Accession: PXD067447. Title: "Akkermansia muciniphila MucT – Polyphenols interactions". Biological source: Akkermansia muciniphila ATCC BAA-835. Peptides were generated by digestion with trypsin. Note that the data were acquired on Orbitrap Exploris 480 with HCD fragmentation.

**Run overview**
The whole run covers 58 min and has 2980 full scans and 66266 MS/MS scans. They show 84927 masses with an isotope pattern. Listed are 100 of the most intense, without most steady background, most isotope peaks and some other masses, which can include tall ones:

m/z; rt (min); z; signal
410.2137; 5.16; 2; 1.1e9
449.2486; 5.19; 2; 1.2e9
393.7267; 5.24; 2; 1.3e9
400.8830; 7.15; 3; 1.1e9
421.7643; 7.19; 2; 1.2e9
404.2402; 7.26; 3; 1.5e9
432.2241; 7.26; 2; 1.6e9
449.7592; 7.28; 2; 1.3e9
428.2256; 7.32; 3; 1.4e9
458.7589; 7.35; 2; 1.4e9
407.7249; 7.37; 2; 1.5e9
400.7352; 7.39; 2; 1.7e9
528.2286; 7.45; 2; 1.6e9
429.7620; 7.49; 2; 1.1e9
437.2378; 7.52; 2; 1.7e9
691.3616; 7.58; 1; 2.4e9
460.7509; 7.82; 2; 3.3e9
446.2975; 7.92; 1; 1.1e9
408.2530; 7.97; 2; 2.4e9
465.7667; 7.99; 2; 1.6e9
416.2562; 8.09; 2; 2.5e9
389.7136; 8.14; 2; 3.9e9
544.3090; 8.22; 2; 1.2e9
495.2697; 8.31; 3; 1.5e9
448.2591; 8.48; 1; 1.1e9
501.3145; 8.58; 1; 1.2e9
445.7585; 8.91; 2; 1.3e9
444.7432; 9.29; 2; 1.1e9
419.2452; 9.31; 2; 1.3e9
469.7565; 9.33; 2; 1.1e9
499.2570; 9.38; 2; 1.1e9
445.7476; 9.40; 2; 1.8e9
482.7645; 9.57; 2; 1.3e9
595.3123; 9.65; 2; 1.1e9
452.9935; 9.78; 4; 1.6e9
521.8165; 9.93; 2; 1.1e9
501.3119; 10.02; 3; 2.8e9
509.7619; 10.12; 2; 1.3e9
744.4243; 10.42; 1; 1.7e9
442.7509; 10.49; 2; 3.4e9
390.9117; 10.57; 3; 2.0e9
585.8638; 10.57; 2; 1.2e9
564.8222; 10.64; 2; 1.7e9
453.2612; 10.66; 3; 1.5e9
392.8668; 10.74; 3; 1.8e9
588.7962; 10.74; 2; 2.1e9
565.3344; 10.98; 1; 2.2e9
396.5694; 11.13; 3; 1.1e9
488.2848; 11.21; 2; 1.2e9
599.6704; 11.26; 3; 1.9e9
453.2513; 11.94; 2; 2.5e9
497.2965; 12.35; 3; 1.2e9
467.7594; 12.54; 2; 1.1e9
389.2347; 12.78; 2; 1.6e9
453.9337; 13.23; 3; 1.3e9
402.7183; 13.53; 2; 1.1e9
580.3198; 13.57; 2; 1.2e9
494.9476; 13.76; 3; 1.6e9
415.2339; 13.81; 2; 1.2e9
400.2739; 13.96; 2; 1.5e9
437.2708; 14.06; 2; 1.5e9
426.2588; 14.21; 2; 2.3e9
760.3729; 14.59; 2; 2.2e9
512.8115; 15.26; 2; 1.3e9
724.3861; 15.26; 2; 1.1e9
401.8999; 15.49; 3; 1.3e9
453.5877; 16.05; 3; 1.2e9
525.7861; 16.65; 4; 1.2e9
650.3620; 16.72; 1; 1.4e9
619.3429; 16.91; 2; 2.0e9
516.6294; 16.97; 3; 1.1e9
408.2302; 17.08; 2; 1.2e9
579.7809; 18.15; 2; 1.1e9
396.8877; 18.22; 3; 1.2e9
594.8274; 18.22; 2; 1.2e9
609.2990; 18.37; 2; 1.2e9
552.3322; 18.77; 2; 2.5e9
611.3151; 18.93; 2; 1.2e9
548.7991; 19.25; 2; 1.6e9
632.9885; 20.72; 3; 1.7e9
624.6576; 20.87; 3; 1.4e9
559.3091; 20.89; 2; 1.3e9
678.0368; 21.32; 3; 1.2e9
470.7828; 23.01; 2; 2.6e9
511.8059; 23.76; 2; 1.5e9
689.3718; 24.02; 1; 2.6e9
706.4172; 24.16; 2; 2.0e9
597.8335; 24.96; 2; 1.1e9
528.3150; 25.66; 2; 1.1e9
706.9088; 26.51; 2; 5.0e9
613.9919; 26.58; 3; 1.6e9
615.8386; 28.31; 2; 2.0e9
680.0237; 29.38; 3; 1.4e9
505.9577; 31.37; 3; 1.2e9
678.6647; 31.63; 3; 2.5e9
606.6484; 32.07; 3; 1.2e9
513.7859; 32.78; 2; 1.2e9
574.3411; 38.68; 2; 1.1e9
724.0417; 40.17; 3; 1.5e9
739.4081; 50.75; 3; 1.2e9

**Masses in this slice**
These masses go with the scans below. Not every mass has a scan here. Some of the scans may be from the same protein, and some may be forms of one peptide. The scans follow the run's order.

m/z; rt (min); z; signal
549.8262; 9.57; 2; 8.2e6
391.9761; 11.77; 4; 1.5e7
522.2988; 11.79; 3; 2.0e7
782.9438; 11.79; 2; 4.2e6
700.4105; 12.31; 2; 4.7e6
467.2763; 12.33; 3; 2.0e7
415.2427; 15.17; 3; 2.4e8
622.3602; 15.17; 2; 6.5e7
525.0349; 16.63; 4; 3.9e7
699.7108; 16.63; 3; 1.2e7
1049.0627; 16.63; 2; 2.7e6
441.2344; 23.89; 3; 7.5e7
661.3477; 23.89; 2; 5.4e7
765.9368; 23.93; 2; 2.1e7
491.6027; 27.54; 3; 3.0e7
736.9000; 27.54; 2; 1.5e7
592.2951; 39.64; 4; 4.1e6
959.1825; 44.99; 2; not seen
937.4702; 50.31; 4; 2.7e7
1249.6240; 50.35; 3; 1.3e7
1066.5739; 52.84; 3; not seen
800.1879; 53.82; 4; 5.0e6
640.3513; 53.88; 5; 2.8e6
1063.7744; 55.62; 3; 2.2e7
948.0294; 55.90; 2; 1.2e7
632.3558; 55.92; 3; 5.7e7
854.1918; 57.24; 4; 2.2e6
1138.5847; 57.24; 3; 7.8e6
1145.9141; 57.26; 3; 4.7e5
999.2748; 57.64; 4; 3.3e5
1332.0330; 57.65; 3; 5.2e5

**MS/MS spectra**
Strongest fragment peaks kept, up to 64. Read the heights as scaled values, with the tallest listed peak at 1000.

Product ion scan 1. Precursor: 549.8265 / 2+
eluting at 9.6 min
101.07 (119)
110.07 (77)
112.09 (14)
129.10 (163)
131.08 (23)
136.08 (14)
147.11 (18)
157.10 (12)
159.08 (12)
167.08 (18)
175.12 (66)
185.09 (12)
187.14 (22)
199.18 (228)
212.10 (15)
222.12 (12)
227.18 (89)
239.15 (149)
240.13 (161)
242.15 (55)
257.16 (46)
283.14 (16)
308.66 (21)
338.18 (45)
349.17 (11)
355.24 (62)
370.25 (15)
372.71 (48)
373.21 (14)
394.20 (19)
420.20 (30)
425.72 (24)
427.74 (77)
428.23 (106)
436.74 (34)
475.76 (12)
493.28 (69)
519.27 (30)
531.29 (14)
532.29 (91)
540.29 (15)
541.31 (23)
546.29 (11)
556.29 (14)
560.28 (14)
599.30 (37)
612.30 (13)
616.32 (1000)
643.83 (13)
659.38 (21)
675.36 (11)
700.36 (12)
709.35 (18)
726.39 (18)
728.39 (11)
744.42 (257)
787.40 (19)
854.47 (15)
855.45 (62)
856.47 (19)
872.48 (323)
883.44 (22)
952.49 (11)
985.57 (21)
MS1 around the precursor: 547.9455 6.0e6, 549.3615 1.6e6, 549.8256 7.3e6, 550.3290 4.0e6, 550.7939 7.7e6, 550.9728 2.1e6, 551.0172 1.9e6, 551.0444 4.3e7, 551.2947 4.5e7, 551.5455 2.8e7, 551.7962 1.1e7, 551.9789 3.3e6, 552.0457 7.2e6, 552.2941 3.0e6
Explained peaks: nothing assigned
Likeliest peptide: no peptide assigned

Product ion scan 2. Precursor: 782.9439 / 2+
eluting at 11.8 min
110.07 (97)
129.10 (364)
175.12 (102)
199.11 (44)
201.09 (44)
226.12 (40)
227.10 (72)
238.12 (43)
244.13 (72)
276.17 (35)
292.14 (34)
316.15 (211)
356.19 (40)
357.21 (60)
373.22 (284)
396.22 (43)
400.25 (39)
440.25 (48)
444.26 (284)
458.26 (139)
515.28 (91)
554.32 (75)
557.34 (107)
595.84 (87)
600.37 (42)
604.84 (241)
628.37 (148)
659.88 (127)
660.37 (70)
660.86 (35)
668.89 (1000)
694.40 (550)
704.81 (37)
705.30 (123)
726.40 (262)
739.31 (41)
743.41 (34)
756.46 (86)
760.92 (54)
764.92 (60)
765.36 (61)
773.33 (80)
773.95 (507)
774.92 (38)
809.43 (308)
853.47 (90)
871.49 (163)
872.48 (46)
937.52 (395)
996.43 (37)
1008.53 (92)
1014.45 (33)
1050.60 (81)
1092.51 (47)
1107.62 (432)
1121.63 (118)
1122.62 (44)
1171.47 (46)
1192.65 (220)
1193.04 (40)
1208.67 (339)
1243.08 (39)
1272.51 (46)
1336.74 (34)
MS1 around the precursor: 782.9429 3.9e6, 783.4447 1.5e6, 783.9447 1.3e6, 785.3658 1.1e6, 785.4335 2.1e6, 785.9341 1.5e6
Explained peaks: 110.07: H immonium | 175.12: y1 | 199.11: internal PT | 244.13: internal DK | 276.17: y2 | 356.19: y3-NH3 | 357.21: b3 | 373.22: y3 | 400.25: internal KTGL | 440.25: b4-H2O | 444.26: y4 | 458.26: b4 | 515.28: b5 | 554.32: y10^2 | 557.34: y5 | 595.84: y11-H2O^2 | 600.37: a6 | 604.84: y11^2 | 628.37: b6 | 659.88: y12-H2O^2 | 660.37: y12-NH3^2 | 668.89: y12^2 | 694.40: y6 | 726.40: y13^2 | 756.46: b7 | 773.95: precursor-H2O^2 | 809.43: y7 | 853.47: b8-H2O | 871.49: b8 | 937.52: y8 | 1050.60: y9 | 1107.62: y10 | 1121.63: b10 | 1208.67: y11
Likeliest peptide: LDKTGLKDHLAPTR
How sure: 0.99
Source protein: Fe-S metabolism associated SufE (Amuc_1753, B2UML5)

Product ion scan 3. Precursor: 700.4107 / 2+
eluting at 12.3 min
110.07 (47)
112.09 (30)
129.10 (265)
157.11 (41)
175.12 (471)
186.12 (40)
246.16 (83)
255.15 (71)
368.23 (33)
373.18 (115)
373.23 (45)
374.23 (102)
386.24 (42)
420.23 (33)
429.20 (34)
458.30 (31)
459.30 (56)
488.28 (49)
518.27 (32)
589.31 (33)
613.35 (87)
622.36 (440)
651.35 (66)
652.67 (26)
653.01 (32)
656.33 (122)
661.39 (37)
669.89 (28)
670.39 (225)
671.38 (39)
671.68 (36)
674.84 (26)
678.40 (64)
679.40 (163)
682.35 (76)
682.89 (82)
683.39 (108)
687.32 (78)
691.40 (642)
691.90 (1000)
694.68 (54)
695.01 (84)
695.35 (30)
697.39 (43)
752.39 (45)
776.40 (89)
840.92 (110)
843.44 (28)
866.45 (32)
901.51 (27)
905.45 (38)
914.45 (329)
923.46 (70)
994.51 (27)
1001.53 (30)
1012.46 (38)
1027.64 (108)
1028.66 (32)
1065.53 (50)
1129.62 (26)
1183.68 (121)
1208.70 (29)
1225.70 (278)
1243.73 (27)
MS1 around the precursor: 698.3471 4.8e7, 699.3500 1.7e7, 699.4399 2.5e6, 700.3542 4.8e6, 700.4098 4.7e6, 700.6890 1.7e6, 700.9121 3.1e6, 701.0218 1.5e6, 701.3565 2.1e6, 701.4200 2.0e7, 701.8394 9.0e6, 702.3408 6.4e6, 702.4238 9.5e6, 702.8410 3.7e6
Explained peaks: 112.09: R-NH3 immonium | 157.11: y1-H2O | 175.12: y1 | 373.18: b3 | 613.35: b10^2 | 622.36: y10^2 | 691.40: precursor-H2O^2 | 691.90: precursor-NH3^2 | 1027.64: y8 | 1225.70: b10
Likeliest peptide: RTDKVNELLRR
How sure: 0.90
Source protein: Ribosome-binding factor A (rbfA, B2UQQ2)

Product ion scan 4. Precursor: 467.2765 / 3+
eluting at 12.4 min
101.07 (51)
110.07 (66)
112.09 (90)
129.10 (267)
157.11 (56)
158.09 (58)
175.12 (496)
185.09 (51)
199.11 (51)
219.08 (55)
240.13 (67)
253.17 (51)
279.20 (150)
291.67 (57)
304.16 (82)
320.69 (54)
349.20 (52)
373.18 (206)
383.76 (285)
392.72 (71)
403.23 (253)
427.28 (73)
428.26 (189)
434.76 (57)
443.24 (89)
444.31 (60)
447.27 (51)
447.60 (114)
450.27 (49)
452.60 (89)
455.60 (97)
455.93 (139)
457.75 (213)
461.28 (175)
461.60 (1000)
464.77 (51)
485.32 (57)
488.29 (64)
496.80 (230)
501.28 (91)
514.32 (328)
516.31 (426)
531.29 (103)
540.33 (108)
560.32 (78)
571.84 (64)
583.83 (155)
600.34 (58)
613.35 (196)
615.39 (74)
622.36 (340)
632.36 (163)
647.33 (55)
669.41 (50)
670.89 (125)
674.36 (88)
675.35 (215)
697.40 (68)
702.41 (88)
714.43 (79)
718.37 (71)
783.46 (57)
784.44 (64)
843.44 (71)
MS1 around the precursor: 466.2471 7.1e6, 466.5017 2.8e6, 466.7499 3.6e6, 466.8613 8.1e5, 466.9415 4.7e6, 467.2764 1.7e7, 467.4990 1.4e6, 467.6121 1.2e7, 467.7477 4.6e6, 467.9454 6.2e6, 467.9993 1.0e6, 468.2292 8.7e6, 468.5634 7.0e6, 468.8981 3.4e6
The same neutral mass as scan 3, at another charge and at about the same time. Recurring here: that scan's b3, b10^2, y1 and y10^2.
Explained peaks: 112.09: R-NH3 immonium | 157.11: y1-H2O | 158.09: y1-NH3 | 175.12: y1 | 279.20: y4^2 | 291.67: b5-H2O^2 | 373.18: b3 | 427.28: y3-NH3 | 444.31: y3 | 450.27: y7^2 | 461.28: precursor-H2O^3 | 461.60: precursor-NH3^3 | 501.28: b4 | 514.32: y8^2 | 571.84: y9^2 | 600.34: b5 | 613.35: b10^2 | 622.36: y10^2 | 669.41: y5-NH3 | 783.46: y6-NH3 | 843.44: b7
Likeliest peptide: RTDKVNELLRR
How sure: 0.99
Source protein: Ribosome-binding factor A (rbfA, B2UQQ2)

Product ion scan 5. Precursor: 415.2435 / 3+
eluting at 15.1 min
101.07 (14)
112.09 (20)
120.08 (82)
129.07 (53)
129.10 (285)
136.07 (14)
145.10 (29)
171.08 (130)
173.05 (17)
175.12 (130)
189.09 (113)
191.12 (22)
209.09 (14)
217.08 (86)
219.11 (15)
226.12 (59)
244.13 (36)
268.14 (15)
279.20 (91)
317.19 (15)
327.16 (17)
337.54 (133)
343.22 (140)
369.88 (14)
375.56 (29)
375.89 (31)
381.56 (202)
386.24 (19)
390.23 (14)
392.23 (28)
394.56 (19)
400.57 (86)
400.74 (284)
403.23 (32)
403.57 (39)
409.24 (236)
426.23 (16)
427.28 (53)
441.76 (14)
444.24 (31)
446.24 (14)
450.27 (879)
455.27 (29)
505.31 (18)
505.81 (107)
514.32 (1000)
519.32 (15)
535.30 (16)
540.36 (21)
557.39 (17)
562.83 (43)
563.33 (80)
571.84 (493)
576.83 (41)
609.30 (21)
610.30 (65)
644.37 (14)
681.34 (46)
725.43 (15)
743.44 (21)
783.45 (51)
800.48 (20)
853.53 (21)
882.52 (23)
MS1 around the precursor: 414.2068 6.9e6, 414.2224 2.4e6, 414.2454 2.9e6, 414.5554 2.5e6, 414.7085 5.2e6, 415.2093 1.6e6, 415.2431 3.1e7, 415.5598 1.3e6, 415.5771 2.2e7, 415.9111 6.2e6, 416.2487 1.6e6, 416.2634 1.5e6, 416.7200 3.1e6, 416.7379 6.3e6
Compared with scan 3, this peptide measures about 156.10 Da lighter. Shared peaks include scan 3's y1. Shifted by that mass, divided by the ion's charge: that scan's b3 to 217.08 (b2 here), b10^2 to 535.30 (b9^2 here).
Explained peaks: 112.09: R-NH3 immonium | 175.12: y1 | 189.09: a2 | 217.08: b2 | 244.13: internal DK | 279.20: y4^2 | 327.16: b3-H2O | 343.22: y8^3 | 381.56: y9^3 | 392.23: y6-NH3^2 | 400.74: y6^2 | 409.24: precursor-H2O^3 | 426.23: b4-H2O | 427.28: y3-NH3 | 441.76: y7-NH3^2 | 444.24: b4 | 450.27: y7^2 | 505.31: y8-H2O^2 | 505.81: y8-NH3^2 | 514.32: y8^2 | 535.30: b9^2 | 540.36: y4-NH3 | 557.39: y4 | 562.83: y9-H2O^2 | 563.33: y9-NH3^2 | 571.84: y9^2 | 783.45: y6-NH3 | 800.48: y6 | 882.52: y7-NH3
Likeliest peptide: TDKVNELLRR
How sure: 0.99
Source protein: Ribosome-binding factor A (rbfA, B2UQQ2)

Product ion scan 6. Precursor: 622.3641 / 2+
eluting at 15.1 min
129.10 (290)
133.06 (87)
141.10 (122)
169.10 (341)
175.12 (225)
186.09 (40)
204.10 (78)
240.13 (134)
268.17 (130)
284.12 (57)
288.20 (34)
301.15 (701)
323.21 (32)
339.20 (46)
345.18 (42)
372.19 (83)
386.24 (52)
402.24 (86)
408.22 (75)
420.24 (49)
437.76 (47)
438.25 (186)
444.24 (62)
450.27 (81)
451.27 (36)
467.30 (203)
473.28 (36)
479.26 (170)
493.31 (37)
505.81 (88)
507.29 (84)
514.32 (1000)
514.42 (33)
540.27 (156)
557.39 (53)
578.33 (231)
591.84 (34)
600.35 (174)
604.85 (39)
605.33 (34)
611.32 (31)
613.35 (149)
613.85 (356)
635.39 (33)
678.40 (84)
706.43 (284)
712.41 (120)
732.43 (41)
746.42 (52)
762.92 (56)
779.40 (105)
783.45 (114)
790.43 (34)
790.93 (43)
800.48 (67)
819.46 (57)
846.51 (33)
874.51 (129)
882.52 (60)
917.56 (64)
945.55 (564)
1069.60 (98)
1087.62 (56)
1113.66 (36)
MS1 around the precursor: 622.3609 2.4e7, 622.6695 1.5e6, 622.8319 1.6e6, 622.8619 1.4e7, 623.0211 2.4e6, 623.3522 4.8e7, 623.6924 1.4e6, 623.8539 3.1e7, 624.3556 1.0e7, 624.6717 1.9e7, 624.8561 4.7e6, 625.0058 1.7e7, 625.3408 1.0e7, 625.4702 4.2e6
The same neutral mass as scan 5, in a different charge state and at about the same time. Shared peaks include scan 5's b4, y1, y4, y6, y7^2 and y8^2.
Explained peaks: 175.12: y1 | 345.18: b3 | 444.24: b4 | 450.27: y7^2 | 505.81: y8-NH3^2 | 514.32: y8^2 | 540.27: b5-H2O | 557.39: y4 | 613.35: precursor-H2O^2 | 613.85: precursor-NH3^2 | 783.45: y6-NH3 | 800.48: y6 | 882.52: y7-NH3 | 1069.60: b9
Likeliest peptide: TDKVNELLRR
How sure: 0.99
Source protein: Ribosome-binding factor A (rbfA, B2UQQ2)
Looks chimeric with: KAPAVPAAPAAPAN/2 at m/z 623.35, with 133.06: y1 | 204.10: y2 | 301.15: y3 | 372.19: y4 | 467.30: b5 | 706.43: b8 | 779.40: y9 | 874.51: b10 | 945.55: b11

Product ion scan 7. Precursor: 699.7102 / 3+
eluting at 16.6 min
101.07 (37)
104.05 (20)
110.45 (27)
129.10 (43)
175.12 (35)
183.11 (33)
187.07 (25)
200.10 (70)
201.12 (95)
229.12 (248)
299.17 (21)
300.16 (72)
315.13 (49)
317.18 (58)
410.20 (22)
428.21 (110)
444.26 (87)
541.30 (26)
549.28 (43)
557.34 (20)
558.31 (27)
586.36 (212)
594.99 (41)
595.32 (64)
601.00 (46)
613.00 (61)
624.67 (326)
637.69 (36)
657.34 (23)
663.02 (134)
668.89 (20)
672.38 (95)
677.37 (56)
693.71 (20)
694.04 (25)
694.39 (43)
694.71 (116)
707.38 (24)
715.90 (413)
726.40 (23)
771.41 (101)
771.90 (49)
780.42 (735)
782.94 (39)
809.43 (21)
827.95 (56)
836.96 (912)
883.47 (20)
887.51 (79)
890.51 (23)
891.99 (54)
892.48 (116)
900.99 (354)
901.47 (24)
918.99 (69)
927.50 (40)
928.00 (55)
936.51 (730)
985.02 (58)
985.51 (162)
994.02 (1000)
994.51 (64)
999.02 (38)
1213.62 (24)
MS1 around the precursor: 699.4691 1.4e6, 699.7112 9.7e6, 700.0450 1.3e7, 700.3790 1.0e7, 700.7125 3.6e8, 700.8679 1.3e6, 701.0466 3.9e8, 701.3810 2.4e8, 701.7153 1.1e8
Compared with scan 2, this peptide measures about 532.24 Da heavier. The peaks in common include scan 2's y1, y4, y5, y7, y12^2 and y13^2.
Explained peaks: 104.05: M immonium | 175.12: y1 | 187.07: b2 | 444.26: y4 | 557.34: y5 | 637.69: y17^3 | 668.89: y12^2 | 677.37: y6-NH3 | 694.04: precursor-NH3^3 | 726.40: y13^2 | 782.94: y14^2 | 809.43: y7 | 890.51: y16^2
Likeliest peptide: ADMSKLDKTGLKDHLAPTR
How sure: 0.90
Source protein: Fe-S metabolism associated SufE (Amuc_1753, B2UML5)

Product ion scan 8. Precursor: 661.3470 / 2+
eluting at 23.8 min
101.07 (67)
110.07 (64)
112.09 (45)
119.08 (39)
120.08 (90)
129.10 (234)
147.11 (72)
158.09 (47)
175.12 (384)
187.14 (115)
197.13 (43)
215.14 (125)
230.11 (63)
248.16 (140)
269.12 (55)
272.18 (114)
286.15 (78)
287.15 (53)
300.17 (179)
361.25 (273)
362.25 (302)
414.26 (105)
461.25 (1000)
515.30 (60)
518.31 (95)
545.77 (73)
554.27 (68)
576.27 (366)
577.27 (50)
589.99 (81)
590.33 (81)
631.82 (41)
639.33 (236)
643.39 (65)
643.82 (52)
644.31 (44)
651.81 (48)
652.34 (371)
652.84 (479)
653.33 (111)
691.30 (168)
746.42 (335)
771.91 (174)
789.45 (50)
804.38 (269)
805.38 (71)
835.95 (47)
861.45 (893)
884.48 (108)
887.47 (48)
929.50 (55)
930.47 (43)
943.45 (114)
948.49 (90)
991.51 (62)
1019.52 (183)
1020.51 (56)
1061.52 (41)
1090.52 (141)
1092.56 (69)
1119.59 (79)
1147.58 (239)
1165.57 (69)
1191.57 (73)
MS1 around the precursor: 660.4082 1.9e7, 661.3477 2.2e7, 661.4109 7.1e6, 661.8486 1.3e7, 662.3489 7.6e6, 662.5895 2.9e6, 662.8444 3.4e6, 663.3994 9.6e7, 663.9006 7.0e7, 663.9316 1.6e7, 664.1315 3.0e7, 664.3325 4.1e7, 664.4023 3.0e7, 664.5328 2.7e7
Explained peaks: 101.07: Q immonium | 112.09: R-NH3 immonium | 120.08: F immonium | 158.09: y1-NH3 | 175.12: y1 | 187.14: a2 | 197.13: b2-H2O | 215.14: b2 | 286.15: y2-NH3 | 461.25: y4 | 518.31: b4 | 545.77: y9-NH3^2 | 554.27: y9^2 | 576.27: y5 | 652.34: precursor-H2O^2 | 652.84: precursor-NH3^2 | 691.30: y6 | 746.42: b6 | 804.38: y7 | 861.45: b7 | 930.47: b8-H2O | 943.45: y8-NH3 | 948.49: b8 | 1019.52: b9 | 1090.52: y9-NH3 | 1147.58: b10 | 1191.57: y10-NH3
Likeliest peptide: LTFRLDDSAQR
How sure: 0.99
Source protein: Ribosome-binding factor A (rbfA, B2UQQ2)

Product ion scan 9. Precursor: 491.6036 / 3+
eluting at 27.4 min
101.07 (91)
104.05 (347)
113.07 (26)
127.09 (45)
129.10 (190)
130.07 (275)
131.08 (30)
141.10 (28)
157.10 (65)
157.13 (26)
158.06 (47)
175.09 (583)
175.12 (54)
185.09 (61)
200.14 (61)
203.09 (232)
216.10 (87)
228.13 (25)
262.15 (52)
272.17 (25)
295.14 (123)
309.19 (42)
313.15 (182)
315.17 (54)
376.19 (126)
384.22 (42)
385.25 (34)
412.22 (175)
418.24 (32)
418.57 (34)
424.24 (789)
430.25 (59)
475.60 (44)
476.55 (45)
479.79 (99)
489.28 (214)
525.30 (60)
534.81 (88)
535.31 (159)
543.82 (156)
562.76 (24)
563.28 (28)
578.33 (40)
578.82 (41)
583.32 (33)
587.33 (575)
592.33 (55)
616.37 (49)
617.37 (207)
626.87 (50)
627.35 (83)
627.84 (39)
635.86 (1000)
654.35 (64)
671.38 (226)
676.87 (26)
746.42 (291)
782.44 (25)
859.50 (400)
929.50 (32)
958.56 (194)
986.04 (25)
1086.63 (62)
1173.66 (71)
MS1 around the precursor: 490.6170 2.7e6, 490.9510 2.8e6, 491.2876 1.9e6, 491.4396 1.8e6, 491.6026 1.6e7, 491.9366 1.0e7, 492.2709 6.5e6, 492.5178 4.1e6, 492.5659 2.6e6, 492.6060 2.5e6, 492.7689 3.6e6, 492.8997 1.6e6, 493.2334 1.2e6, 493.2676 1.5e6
Explained peaks: 101.07: Q immonium | 104.05: M immonium | 157.10: internal PS-CO | 175.09: a2 | 175.12: y1 | 185.09: internal PS | 200.14: internal QV-CO | 203.09: b2 | 216.10: internal SQ | 228.13: internal QV | 262.15: y2 | 295.14: internal PSQ-H2O | 309.19: y5^2 | 313.15: internal PSQ | 315.17: internal SQV | 376.19: y3 | 412.22: internal PSQV | 424.24: y11^3 | 430.25: y7^2 | 479.79: y8^2 | 489.28: y4 | 525.30: internal PSQVL | 534.81: y9-H2O^2 | 535.31: y9-NH3^2 | 543.82: y9^2 | 578.33: y10-H2O^2 | 578.82: y10-NH3^2 | 587.33: y10^2 | 617.37: y5 | 627.35: y11-NH3^2 | 635.86: y11^2 | 654.35: internal PSQVLE | 671.38: y12^2 | 746.42: y6 | 859.50: y7 | 958.56: y8 | 1086.63: y9 | 1173.66: y10
Likeliest peptide: MAPSQVLEKLNSR
How sure: 0.99
Source protein: Ribosome-binding factor A (rbfA, B2UQQ2)

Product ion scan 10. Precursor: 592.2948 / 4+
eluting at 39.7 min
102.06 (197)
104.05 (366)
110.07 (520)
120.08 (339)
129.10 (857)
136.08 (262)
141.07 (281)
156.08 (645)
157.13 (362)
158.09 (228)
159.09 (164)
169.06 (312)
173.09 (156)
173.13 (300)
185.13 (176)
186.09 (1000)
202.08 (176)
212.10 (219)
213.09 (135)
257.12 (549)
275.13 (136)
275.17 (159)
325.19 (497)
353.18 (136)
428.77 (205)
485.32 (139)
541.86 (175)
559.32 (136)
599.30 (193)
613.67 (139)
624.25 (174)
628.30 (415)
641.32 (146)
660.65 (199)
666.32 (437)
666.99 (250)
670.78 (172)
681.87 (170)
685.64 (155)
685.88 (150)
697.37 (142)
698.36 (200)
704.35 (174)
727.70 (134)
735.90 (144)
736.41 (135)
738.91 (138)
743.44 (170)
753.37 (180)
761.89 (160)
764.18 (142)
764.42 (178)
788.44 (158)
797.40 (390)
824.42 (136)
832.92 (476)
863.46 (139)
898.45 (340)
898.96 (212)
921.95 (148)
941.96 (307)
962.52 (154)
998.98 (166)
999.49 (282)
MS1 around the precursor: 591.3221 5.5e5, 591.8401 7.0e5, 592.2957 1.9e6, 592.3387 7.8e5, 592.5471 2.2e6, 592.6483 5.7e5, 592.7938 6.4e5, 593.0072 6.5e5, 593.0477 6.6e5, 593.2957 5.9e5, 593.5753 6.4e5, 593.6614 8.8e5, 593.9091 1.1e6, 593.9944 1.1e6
Explained peaks: 102.06: E immonium | 104.05: M immonium | 110.07: H immonium | 156.08: y1 | 157.13: internal AL-CO | 158.09: a2 | 169.06: b2-NH3 | 185.13: internal AL | 186.09: b2 | 202.08: internal NS | 257.12: b3 | 275.13: y2-H2O | 353.18: b4-NH3 | 599.30: y16^3 | 624.25: y5 | 628.30: y17^3 | 641.32: y11^2 | 666.32: y18^3 | 698.36: b14-NH3^2 | 727.70: y20^3 | 753.37: y13-NH3^2 | 761.89: y13^2 | 797.40: y14^2 | 824.42: y15-NH3^2 | 832.92: y15^2 | 898.45: y16^2 | 941.96: y17^2 | 998.98: y18^2 | 999.49: y18^2 isotope
Likeliest peptide: ANALNSMAAQIKQAAMKMAEHH
How sure: 0.99
Source protein: Fe-S metabolism associated SufE (Amuc_1753, B2UML5)

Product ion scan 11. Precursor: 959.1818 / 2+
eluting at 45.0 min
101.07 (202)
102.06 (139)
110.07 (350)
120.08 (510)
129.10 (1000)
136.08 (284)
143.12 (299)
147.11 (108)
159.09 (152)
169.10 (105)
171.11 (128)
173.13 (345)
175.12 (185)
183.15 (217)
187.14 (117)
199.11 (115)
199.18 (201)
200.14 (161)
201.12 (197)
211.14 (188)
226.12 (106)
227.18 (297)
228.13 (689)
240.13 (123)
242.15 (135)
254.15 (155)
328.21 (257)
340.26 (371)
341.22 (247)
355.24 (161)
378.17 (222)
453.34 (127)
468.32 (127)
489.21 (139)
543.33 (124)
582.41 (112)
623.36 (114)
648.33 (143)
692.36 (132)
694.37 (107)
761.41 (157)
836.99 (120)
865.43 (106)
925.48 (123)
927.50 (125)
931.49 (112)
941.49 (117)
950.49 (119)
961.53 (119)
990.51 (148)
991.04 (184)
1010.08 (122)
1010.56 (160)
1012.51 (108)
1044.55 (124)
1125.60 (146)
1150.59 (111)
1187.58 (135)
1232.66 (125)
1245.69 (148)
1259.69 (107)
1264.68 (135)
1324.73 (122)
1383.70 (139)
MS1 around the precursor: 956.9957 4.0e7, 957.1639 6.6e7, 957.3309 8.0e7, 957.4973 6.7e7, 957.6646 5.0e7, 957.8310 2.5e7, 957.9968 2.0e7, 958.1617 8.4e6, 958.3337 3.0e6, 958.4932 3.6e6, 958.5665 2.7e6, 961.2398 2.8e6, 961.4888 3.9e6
Explained peaks: nothing assigned
Likeliest peptide: unassigned

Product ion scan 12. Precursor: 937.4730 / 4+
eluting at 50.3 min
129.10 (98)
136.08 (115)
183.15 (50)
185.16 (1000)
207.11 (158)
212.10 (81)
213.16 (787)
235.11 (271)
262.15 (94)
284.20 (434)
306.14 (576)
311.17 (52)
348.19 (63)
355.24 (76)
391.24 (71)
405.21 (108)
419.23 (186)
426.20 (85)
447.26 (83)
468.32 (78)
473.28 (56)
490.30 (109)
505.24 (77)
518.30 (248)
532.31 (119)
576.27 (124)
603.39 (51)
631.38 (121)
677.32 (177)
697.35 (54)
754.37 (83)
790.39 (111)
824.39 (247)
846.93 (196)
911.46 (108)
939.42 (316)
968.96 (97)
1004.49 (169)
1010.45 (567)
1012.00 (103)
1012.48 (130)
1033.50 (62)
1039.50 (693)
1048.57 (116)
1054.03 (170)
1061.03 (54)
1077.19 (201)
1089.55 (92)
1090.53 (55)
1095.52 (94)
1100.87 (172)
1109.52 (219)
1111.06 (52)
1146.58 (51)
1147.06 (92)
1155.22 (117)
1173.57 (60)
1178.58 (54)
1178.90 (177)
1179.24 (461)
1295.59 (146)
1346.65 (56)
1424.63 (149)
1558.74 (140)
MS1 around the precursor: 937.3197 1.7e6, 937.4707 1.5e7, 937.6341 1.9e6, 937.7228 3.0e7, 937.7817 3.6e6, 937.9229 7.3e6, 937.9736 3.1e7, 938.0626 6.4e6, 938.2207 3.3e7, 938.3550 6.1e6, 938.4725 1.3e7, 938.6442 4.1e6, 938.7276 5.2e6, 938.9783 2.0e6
Explained peaks: 136.08: Y immonium | 185.16: a2 | 207.11: internal AY-CO | 212.10: internal PN | 213.16: b2 | 235.11: internal AY | 262.15: y2 | 284.20: b3 | 306.14: internal AYA | 311.17: internal PNV | 348.19: internal YAL | 405.21: internal VAYA | 419.23: internal AYAL | 426.20: internal PNVD | 447.26: b4 | 490.30: a5 | 505.24: y4 | 518.30: b5 | 576.27: y5 | 603.39: a6 | 631.38: b6 | 677.32: y6 | 824.39: y7 | 939.42: y8 | 1010.45: y9 | 1039.50: y29^3 | 1077.19: y30^3 | 1100.87: y31^3 | 1109.52: y10 | 1155.22: y32^3 | 1178.90: y33^3 | 1179.24: y33^3 isotope | 1295.59: y12 | 1424.63: y13 | 1558.74: y29^2
Likeliest peptide: LVAYALPNVDATRPEDLGKDAIEDAVADFTANESR
How sure: 0.90
Source protein: MotA/TolQ/ExbB proton channel (Amuc_0548, B2UP16)

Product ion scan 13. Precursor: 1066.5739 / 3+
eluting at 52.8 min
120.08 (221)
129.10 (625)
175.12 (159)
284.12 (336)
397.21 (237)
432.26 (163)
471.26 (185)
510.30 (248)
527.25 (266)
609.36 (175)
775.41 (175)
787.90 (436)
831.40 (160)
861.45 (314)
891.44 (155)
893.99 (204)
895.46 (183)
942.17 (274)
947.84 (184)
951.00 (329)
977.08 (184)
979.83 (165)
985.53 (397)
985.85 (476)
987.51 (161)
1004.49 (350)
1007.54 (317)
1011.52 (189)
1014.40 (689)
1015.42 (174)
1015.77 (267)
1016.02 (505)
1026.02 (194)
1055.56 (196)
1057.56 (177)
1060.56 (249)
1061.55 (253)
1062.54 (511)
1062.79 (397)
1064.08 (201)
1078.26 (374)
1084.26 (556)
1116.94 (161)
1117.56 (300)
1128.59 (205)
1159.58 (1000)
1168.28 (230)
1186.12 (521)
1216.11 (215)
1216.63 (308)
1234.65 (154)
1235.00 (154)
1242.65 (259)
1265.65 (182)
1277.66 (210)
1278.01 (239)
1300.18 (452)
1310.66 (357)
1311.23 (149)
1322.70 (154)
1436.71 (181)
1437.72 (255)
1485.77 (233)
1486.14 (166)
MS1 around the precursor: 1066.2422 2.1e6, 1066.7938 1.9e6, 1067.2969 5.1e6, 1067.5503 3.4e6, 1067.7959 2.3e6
Explained peaks: 120.08: F immonium | 129.10: y1-H2O | 471.26: internal IDKN | 787.90: b14^2 | 861.45: b7 | 893.99: b16^2 | 951.00: b17^2 | 1007.54: b18^2 | 1055.56: b19-NH3^2 | 1060.56: precursor-H2O^3 | 1064.08: b19^2 | 1186.12: b21^2 | 1242.65: b22^2 | 1300.18: b23^2
Likeliest peptide: LTFRLDDSAQRGVDLVNLLEDIDKNLPK
How sure: 0.90
Source protein: Ribosome-binding factor A (rbfA, B2UQQ2)

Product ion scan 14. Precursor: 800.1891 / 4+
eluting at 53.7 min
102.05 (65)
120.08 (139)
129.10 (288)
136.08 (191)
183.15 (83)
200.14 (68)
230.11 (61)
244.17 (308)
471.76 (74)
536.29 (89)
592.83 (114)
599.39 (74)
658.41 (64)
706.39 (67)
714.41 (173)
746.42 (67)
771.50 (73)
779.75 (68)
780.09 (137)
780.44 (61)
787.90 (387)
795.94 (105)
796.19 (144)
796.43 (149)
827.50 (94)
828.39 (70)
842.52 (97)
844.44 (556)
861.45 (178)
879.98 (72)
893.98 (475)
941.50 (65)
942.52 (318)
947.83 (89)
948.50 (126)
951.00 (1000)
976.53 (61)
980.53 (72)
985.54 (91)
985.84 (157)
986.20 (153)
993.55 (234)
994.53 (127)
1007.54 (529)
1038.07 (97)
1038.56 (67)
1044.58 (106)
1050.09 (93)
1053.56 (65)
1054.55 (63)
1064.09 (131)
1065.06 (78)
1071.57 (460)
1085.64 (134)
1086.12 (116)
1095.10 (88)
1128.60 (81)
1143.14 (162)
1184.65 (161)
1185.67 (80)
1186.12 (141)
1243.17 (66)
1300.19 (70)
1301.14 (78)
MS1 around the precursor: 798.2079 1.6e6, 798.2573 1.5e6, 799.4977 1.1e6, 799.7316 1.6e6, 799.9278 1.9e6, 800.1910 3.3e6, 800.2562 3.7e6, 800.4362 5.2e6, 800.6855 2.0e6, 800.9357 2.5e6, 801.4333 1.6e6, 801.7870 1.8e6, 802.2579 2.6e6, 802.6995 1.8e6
The same neutral mass as scan 13, at another charge. The peaks in common include scan 13's b7, b14^2, b16^2, b17^2, b18^2, b19^2, b21^2 and b23^2.
Explained peaks: 102.05: E immonium | 120.08: F immonium | 129.10: y1-H2O | 244.17: y2 | 471.76: y8^2 | 536.29: y9^2 | 592.83: y10^2 | 599.39: y5 | 706.39: y12^2 | 714.41: y6 | 746.42: b6 | 779.75: y21^3 | 780.09: y21^3 isotope | 787.90: b14^2 | 795.94: precursor-NH3^4 | 796.19: precursor-NH3^4 isotope | 827.50: y7 | 844.44: b15^2 | 861.45: b7 | 893.98: b16^2 | 942.52: y8 | 947.83: b25^3 | 948.50: b8 | 951.00: b17^2 | 985.54: b26^3 | 1007.54: b18^2 | 1053.56: y9-H2O | 1054.55: y9-NH3 | 1064.09: b19^2 | 1071.57: y9 | 1128.60: b20^2 | 1184.65: y10 | 1186.12: b21^2 | 1300.19: b23^2
Likeliest peptide: LTFRLDDSAQRGVDLVNLLEDIDKNLPK
How sure: 0.99
Source protein: Ribosome-binding factor A (rbfA, B2UQQ2)

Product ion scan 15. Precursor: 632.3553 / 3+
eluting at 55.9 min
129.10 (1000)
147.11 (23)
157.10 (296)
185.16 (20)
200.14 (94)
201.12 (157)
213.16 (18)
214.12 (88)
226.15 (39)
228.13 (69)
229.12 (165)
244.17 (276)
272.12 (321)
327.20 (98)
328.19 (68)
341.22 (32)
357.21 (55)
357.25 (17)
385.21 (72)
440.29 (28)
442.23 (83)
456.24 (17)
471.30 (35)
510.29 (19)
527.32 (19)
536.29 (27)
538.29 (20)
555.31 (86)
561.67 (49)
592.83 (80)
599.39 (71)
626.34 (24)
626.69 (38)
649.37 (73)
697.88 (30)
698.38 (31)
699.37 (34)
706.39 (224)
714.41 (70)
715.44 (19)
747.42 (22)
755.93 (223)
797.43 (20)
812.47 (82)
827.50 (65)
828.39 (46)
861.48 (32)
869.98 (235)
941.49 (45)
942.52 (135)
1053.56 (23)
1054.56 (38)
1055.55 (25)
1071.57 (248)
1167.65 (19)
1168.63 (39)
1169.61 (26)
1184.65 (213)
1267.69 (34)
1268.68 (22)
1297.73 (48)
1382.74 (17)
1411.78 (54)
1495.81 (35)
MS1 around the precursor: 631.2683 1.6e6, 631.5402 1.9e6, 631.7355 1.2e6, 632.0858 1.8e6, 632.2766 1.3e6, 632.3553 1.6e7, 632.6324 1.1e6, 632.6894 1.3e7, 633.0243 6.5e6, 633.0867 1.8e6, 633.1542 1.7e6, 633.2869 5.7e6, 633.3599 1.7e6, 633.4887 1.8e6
Against scan 14, the neutral mass is about 1302.68 Da lighter. The peaks in common include that scan's y6, y7, y8, y9, y9^2, y10, y10^2 and y12^2.
Explained peaks: 129.10: a2 | 147.11: y1 | 157.10: b2 | 185.16: internal LV-CO | 200.14: internal NL-CO | 201.12: internal DL-CO | 213.16: internal LV | 214.12: internal VN | 226.15: y2-H2O | 228.13: internal NL | 229.12: internal DL | 244.17: y2 | 272.12: b3 | 327.20: internal LVN | 328.19: internal VDL | 341.22: internal NLL | 385.21: b4 | 440.29: internal LVNL | 442.23: internal DLVN | 536.29: y9^2 | 592.83: y10^2 | 599.39: y5 | 649.37: y11^2 | 697.88: y12-NH3^2 | 698.38: y12-NH3^2 isotope | 706.39: y12^2 | 714.41: y6 | 747.42: y13-NH3^2 | 755.93: y13^2 | 812.47: y14^2 | 827.50: y7 | 861.48: y15-NH3^2 | 869.98: y15^2 | 942.52: y8 | 1053.56: y9-H2O | 1071.57: y9 | 1184.65: y10 | 1297.73: y11 | 1411.78: y12
Likeliest peptide: GVDLVNLLEDIDKNLPK
How sure: 0.99
Source protein: Ribosome-binding factor A (rbfA, B2UQQ2)

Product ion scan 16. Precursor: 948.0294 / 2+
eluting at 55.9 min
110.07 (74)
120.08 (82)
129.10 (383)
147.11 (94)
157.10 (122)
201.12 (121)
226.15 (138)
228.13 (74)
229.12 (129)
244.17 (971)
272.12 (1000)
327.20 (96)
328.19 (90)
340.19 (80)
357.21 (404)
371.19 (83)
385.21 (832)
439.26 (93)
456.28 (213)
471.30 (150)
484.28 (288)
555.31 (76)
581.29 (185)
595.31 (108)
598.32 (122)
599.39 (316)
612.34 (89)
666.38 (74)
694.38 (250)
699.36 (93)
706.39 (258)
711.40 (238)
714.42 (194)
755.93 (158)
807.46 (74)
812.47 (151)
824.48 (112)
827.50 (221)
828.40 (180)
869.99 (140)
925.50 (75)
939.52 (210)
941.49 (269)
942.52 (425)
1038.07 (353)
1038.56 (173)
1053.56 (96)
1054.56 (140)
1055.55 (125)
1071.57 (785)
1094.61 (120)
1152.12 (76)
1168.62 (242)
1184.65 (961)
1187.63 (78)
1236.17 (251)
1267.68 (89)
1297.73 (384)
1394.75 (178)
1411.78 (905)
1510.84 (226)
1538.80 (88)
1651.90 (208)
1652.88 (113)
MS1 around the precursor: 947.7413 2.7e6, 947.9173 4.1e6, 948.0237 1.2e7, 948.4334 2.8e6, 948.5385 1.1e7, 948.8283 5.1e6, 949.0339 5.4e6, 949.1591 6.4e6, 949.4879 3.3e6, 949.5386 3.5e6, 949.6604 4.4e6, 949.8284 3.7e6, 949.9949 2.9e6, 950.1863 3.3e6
The same neutral mass as scan 15, in a different charge state and at about the same time. Recurring here: scan 15's y9, y10, y11, y12, y12^2, y13^2, y14^2 and y15^2.
Explained peaks: 129.10: a2 | 147.11: y1 | 157.10: b2 | 201.12: internal DL-CO | 226.15: y2-H2O | 228.13: internal NL | 229.12: internal DL | 244.17: y2 | 272.12: b3 | 327.20: internal LVN | 328.19: internal VDL | 385.21: b4 | 456.28: a5 | 484.28: b5 | 581.29: b6-NH3 | 598.32: b6 | 599.39: y5 | 694.38: b7-NH3 | 706.39: y12^2 | 711.40: b7 | 714.42: y6 | 755.93: y13^2 | 807.46: b8-NH3 | 812.47: y14^2 | 827.50: y7 | 869.99: y15^2 | 925.50: y8-NH3 | 939.52: precursor-NH3^2 | 942.52: y8 | 1053.56: y9-H2O | 1071.57: y9 | 1184.65: y10 | 1297.73: y11 | 1394.75: y12-NH3 | 1411.78: y12 | 1510.84: y13 | 1538.80: b14 | 1651.90: b15
Likeliest peptide: GVDLVNLLEDIDKNLPK
How sure: 0.99
Source protein: Ribosome-binding factor A (rbfA, B2UQQ2)

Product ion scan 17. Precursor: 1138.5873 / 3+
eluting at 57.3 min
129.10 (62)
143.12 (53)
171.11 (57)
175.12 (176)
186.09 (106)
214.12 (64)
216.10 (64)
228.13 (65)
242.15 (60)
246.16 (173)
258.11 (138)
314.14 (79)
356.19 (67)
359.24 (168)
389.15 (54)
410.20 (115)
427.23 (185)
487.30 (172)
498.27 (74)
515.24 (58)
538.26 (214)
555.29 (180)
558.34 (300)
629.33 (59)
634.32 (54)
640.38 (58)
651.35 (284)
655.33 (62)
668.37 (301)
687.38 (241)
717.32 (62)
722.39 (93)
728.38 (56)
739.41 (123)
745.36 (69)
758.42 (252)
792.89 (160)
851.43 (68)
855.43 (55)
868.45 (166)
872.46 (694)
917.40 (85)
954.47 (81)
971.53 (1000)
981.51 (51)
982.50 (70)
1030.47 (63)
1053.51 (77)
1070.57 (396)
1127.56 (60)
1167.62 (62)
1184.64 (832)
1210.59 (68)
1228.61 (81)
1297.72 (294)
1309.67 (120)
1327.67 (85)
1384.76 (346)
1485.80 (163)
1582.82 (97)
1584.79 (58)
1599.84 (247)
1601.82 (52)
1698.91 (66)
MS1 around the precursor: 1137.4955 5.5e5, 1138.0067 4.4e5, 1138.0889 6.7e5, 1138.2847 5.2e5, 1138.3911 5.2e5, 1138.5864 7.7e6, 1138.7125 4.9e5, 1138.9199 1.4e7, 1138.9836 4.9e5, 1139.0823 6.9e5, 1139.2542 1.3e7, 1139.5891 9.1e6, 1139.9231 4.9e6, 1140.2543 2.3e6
Explained peaks: 143.12: a2 | 171.11: b2 | 175.12: y1 | 186.09: internal AN | 214.12: internal VN | 216.10: internal NT | 228.13: internal VQ | 242.15: b3 | 246.16: y2 | 258.11: internal QE | 314.14: internal NAQ | 356.19: b4 | 359.24: y3 | 389.15: internal QEM | 410.20: b5-NH3 | 427.23: b5 | 487.30: y4 | 538.26: b6-NH3 | 555.29: b6 | 558.34: y5 | 640.38: a7 | 651.35: b7-NH3 | 668.37: b7 | 687.38: y6 | 722.39: b8-NH3 | 739.41: b8 | 758.42: y7 | 851.43: b9-NH3 | 855.43: y8-NH3 | 868.45: b9 | 872.46: y8 | 971.53: y9 | 1053.51: b11-NH3 | 1127.56: b12 | 1167.62: y11-NH3 | 1184.64: y11 | 1210.59: b13-H2O | 1228.61: b13 | 1297.72: y12 | 1309.67: b14-H2O | 1327.67: b14 | 1384.76: y13 | 1485.80: y14 | 1582.82: y15-NH3 | 1599.84: y15 | 1698.91: y16
Likeliest peptide: GIANAQIAECVGTVQEMVNTSINVVNAEAQLAR
How sure: 0.90
Source protein: MotA/TolQ/ExbB proton channel (Amuc_0548, B2UP16)

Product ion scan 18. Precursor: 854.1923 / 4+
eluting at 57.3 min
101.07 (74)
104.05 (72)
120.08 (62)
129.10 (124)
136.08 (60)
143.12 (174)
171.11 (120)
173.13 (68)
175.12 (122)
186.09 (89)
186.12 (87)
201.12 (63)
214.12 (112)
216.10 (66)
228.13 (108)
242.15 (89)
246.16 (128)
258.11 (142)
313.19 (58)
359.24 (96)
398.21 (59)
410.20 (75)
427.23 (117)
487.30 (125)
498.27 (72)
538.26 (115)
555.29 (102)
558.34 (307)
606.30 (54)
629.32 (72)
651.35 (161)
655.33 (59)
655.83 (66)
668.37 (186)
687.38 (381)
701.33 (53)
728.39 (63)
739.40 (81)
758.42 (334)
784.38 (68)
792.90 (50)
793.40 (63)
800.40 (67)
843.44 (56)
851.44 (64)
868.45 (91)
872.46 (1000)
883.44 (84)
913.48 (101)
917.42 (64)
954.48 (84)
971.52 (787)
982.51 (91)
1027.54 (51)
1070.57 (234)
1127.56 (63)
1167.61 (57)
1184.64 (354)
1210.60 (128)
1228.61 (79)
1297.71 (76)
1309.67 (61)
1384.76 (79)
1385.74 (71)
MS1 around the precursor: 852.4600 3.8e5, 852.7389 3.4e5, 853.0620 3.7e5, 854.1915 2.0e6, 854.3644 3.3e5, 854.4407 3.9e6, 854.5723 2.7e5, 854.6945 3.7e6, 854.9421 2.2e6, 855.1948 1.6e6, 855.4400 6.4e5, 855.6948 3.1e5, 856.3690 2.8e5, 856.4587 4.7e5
The same neutral mass as scan 17, in a different charge state and at about the same time. The peaks in common include scan 17's y5, y6, y7, y8, y9, y11, y12 and y13.
Explained peaks: 101.07: Q immonium | 104.05: M immonium | 143.12: a2 | 171.11: b2 | 173.13: internal TV-CO | 175.12: y1 | 186.09: internal AN | 186.12: internal VN-CO | 201.12: internal TV | 214.12: internal VN | 216.10: internal NT | 228.13: internal VQ | 242.15: b3 | 246.16: y2 | 258.11: internal QE | 313.19: internal AQI | 359.24: y3 | 410.20: b5-NH3 | 427.23: b5 | 487.30: y4 | 538.26: b6-NH3 | 555.29: b6 | 558.34: y5 | 651.35: b7-NH3 | 668.37: b7 | 687.38: y6 | 739.40: b8 | 758.42: y7 | 851.44: b9-NH3 | 868.45: b9 | 872.46: y8 | 971.52: y9 | 1127.56: b12 | 1167.61: y11-NH3 | 1184.64: y11 | 1210.60: b13-H2O | 1228.61: b13 | 1297.71: y12 | 1309.67: b14-H2O | 1384.76: y13
Likeliest peptide: GIANAQIAECVGTVQEMVNTSINVVNAEAQLAR
How sure: 0.90
Source protein: MotA/TolQ/ExbB proton channel (Amuc_0548, B2UP16)

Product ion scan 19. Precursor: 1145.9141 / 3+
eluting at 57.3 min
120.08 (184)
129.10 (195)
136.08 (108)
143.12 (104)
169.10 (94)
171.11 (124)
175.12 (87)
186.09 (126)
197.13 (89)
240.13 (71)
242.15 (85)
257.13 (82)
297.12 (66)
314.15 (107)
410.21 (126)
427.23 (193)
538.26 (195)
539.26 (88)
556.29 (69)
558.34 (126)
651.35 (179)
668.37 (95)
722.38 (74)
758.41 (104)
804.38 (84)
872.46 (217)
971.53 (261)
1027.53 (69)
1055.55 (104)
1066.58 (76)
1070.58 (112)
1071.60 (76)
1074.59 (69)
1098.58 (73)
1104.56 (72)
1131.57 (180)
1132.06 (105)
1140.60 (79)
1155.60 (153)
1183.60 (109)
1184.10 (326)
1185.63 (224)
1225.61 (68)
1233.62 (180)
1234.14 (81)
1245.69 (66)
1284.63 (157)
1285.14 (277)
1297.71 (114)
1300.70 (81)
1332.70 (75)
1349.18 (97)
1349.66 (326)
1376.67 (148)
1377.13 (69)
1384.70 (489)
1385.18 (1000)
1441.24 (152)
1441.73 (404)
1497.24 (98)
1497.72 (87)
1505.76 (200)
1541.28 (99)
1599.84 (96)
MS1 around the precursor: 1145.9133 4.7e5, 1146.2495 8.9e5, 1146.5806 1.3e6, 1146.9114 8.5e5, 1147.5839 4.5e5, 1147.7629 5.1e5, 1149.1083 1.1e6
Explained peaks: 143.12: a2 | 171.11: b2 | 175.12: y1 | 242.15: b3 | 257.13: internal ANA | 314.15: internal NAQ | 410.21: b5-NH3 | 427.23: b5 | 538.26: b6-NH3 | 558.34: y5 | 651.35: b7-NH3 | 668.37: b7 | 722.38: b8-NH3 | 758.41: y7 | 872.46: y8 | 971.53: y9 | 1070.58: y10 | 1104.56: y20^2 | 1183.60: y22^2 | 1284.63: y24^2 | 1297.71: y12 | 1599.84: y15
Likeliest peptide: GIANAQIAECVGTVQEMVNTSINVVNAEAQLAR + a sodium ion in place of a proton (+21.982 Da) (site open)
How sure: 0.40
Also possible: something unlisted - 0.60
Source protein: MotA/TolQ/ExbB proton channel (Amuc_0548, B2UP16), if the peptide is right

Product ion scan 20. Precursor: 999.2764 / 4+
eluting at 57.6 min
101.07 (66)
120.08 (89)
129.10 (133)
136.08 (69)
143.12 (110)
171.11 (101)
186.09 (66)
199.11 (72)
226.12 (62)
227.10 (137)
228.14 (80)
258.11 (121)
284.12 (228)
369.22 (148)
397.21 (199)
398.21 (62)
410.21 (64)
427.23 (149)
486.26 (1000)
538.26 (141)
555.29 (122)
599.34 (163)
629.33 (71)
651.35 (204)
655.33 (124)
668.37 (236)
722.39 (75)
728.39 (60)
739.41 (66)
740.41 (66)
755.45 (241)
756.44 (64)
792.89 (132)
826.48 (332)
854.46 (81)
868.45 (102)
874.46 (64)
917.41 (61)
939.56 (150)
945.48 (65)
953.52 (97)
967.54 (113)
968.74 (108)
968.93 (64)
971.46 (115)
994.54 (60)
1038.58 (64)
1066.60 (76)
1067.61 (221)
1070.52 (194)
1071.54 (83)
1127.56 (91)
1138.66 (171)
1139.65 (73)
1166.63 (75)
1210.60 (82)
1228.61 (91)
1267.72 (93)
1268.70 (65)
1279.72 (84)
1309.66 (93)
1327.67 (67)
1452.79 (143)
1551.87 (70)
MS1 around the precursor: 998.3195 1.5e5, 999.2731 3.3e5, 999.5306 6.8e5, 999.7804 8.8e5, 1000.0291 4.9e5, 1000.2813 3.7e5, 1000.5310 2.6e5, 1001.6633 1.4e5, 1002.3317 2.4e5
Compared with scan 18, the neutral mass is about 580.34 Da heavier. Shared peaks include scan 18's b2, b5, b6, b7, b8, b9, b12 and b13. Shifted by that mass: scan 18's y1 to 755.45 (y7 here), y2 to 826.48 (y8 here), y3 to 939.56 (y9 here), y5 to 1138.66 (y11 here), y6 to 1267.72 (y12 here).
Explained peaks: 101.07: Q immonium | 143.12: a2 | 171.11: b2 | 186.09: internal AN | 199.11: internal PE-CO | 227.10: internal PE | 228.14: internal VQ | 258.11: internal QE | 284.12: internal PEG | 369.22: y7-H2O^2 | 397.21: internal IPEG | 410.21: b5-NH3 | 427.23: b5 | 486.26: y5 | 538.26: b6-NH3 | 555.29: b6 | 599.34: y6 | 651.35: b7-NH3 | 668.37: b7 | 722.39: b8-NH3 | 739.41: b8 | 755.45: y7 | 826.48: y8 | 868.45: b9 | 874.46: y17-NH3^2 | 939.56: y9 | 971.46: b10 | 1067.61: y10 | 1070.52: b11 | 1127.56: b12 | 1138.66: y11 | 1210.60: b13-H2O | 1228.61: b13 | 1267.72: y12 | 1309.66: b14-H2O | 1327.67: b14 | 1452.79: y14 | 1551.87: y15
Likeliest peptide: GIANAQIAECVGTVQEMVNTSINVVNAEAQLARIPEGLA
How sure: 0.90
Source protein: MotA/TolQ/ExbB proton channel (Amuc_0548, B2UP16)

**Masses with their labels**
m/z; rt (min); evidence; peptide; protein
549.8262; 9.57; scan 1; unlabelled; -
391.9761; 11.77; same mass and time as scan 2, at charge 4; LDKTGLKDHLAPTR; Fe-S metabolism associated SufE (B2UML5)
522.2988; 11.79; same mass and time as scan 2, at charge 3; LDKTGLKDHLAPTR; Fe-S metabolism associated SufE (B2UML5)
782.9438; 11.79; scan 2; LDKTGLKDHLAPTR; Fe-S metabolism associated SufE (B2UML5)
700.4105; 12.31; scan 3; RTDKVNELLRR; rbfA
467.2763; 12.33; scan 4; RTDKVNELLRR; rbfA
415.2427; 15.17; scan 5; TDKVNELLRR; rbfA
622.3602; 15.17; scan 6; TDKVNELLRR; rbfA
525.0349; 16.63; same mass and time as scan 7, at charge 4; ADMSKLDKTGLKDHLAPTR; Fe-S metabolism associated SufE (B2UML5)
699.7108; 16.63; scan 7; ADMSKLDKTGLKDHLAPTR; Fe-S metabolism associated SufE (B2UML5)
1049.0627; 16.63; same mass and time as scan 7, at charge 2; ADMSKLDKTGLKDHLAPTR; Fe-S metabolism associated SufE (B2UML5)
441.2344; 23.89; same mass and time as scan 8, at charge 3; LTFRLDDSAQR; rbfA
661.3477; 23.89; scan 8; LTFRLDDSAQR; rbfA
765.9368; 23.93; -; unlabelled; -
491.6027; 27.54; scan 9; MAPSQVLEKLNSR; rbfA
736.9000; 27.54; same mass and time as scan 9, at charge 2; MAPSQVLEKLNSR; rbfA
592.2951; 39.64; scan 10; ANALNSMAAQIKQAAMKMAEHH; Fe-S metabolism associated SufE (B2UML5)
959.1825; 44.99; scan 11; unlabelled; -
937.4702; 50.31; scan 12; LVAYALPNVDATRPEDLGKDAIEDAVADFTANESR; MotA/TolQ/ExbB proton channel (B2UP16)
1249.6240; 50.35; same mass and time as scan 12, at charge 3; LVAYALPNVDATRPEDLGKDAIEDAVADFTANESR; MotA/TolQ/ExbB proton channel (B2UP16)
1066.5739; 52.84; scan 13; LTFRLDDSAQRGVDLVNLLEDIDKNLPK; rbfA
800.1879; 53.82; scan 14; LTFRLDDSAQRGVDLVNLLEDIDKNLPK; rbfA
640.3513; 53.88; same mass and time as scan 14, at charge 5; LTFRLDDSAQRGVDLVNLLEDIDKNLPK; rbfA
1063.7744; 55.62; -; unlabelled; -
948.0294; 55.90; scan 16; GVDLVNLLEDIDKNLPK; rbfA
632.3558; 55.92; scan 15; GVDLVNLLEDIDKNLPK; rbfA
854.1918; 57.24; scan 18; GIANAQIAECVGTVQEMVNTSINVVNAEAQLAR; MotA/TolQ/ExbB proton channel (B2UP16)
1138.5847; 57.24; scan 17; GIANAQIAECVGTVQEMVNTSINVVNAEAQLAR; MotA/TolQ/ExbB proton channel (B2UP16)
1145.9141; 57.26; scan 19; GIANAQIAECVGTVQEMVNTSINVVNAEAQLAR + a sodium ion in place of a proton (+21.982 Da) (site open) (only a guess); MotA/TolQ/ExbB proton channel (B2UP16), if the peptide is right
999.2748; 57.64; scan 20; GIANAQIAECVGTVQEMVNTSINVVNAEAQLARIPEGLA; MotA/TolQ/ExbB proton channel (B2UP16)
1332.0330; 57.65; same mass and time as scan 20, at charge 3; GIANAQIAECVGTVQEMVNTSINVVNAEAQLARIPEGLA; MotA/TolQ/ExbB proton channel (B2UP16)

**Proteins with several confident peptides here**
- Scans 2, 7 and 10: 3 peptides of Fe-S metabolism associated SufE (Amuc_1753, B2UML5). These scans cover residues 99-139 of its 139 residues.
- Scans 3, 4, 5, 6, 8, 9, 13, 14, 15 and 16: 6 peptides of Ribosome-binding factor A (rbfA, B2UQQ2). These scans cover residues 4-14, 55-67 and 87-114 of its 125 residues.
- Scans 12, 17, 18 and 20: 3 peptides of MotA/TolQ/ExbB proton channel (Amuc_0548, B2UP16). These scans cover residues 115-149 and 225-263 of its 263 residues. Scan 19 may belong here too.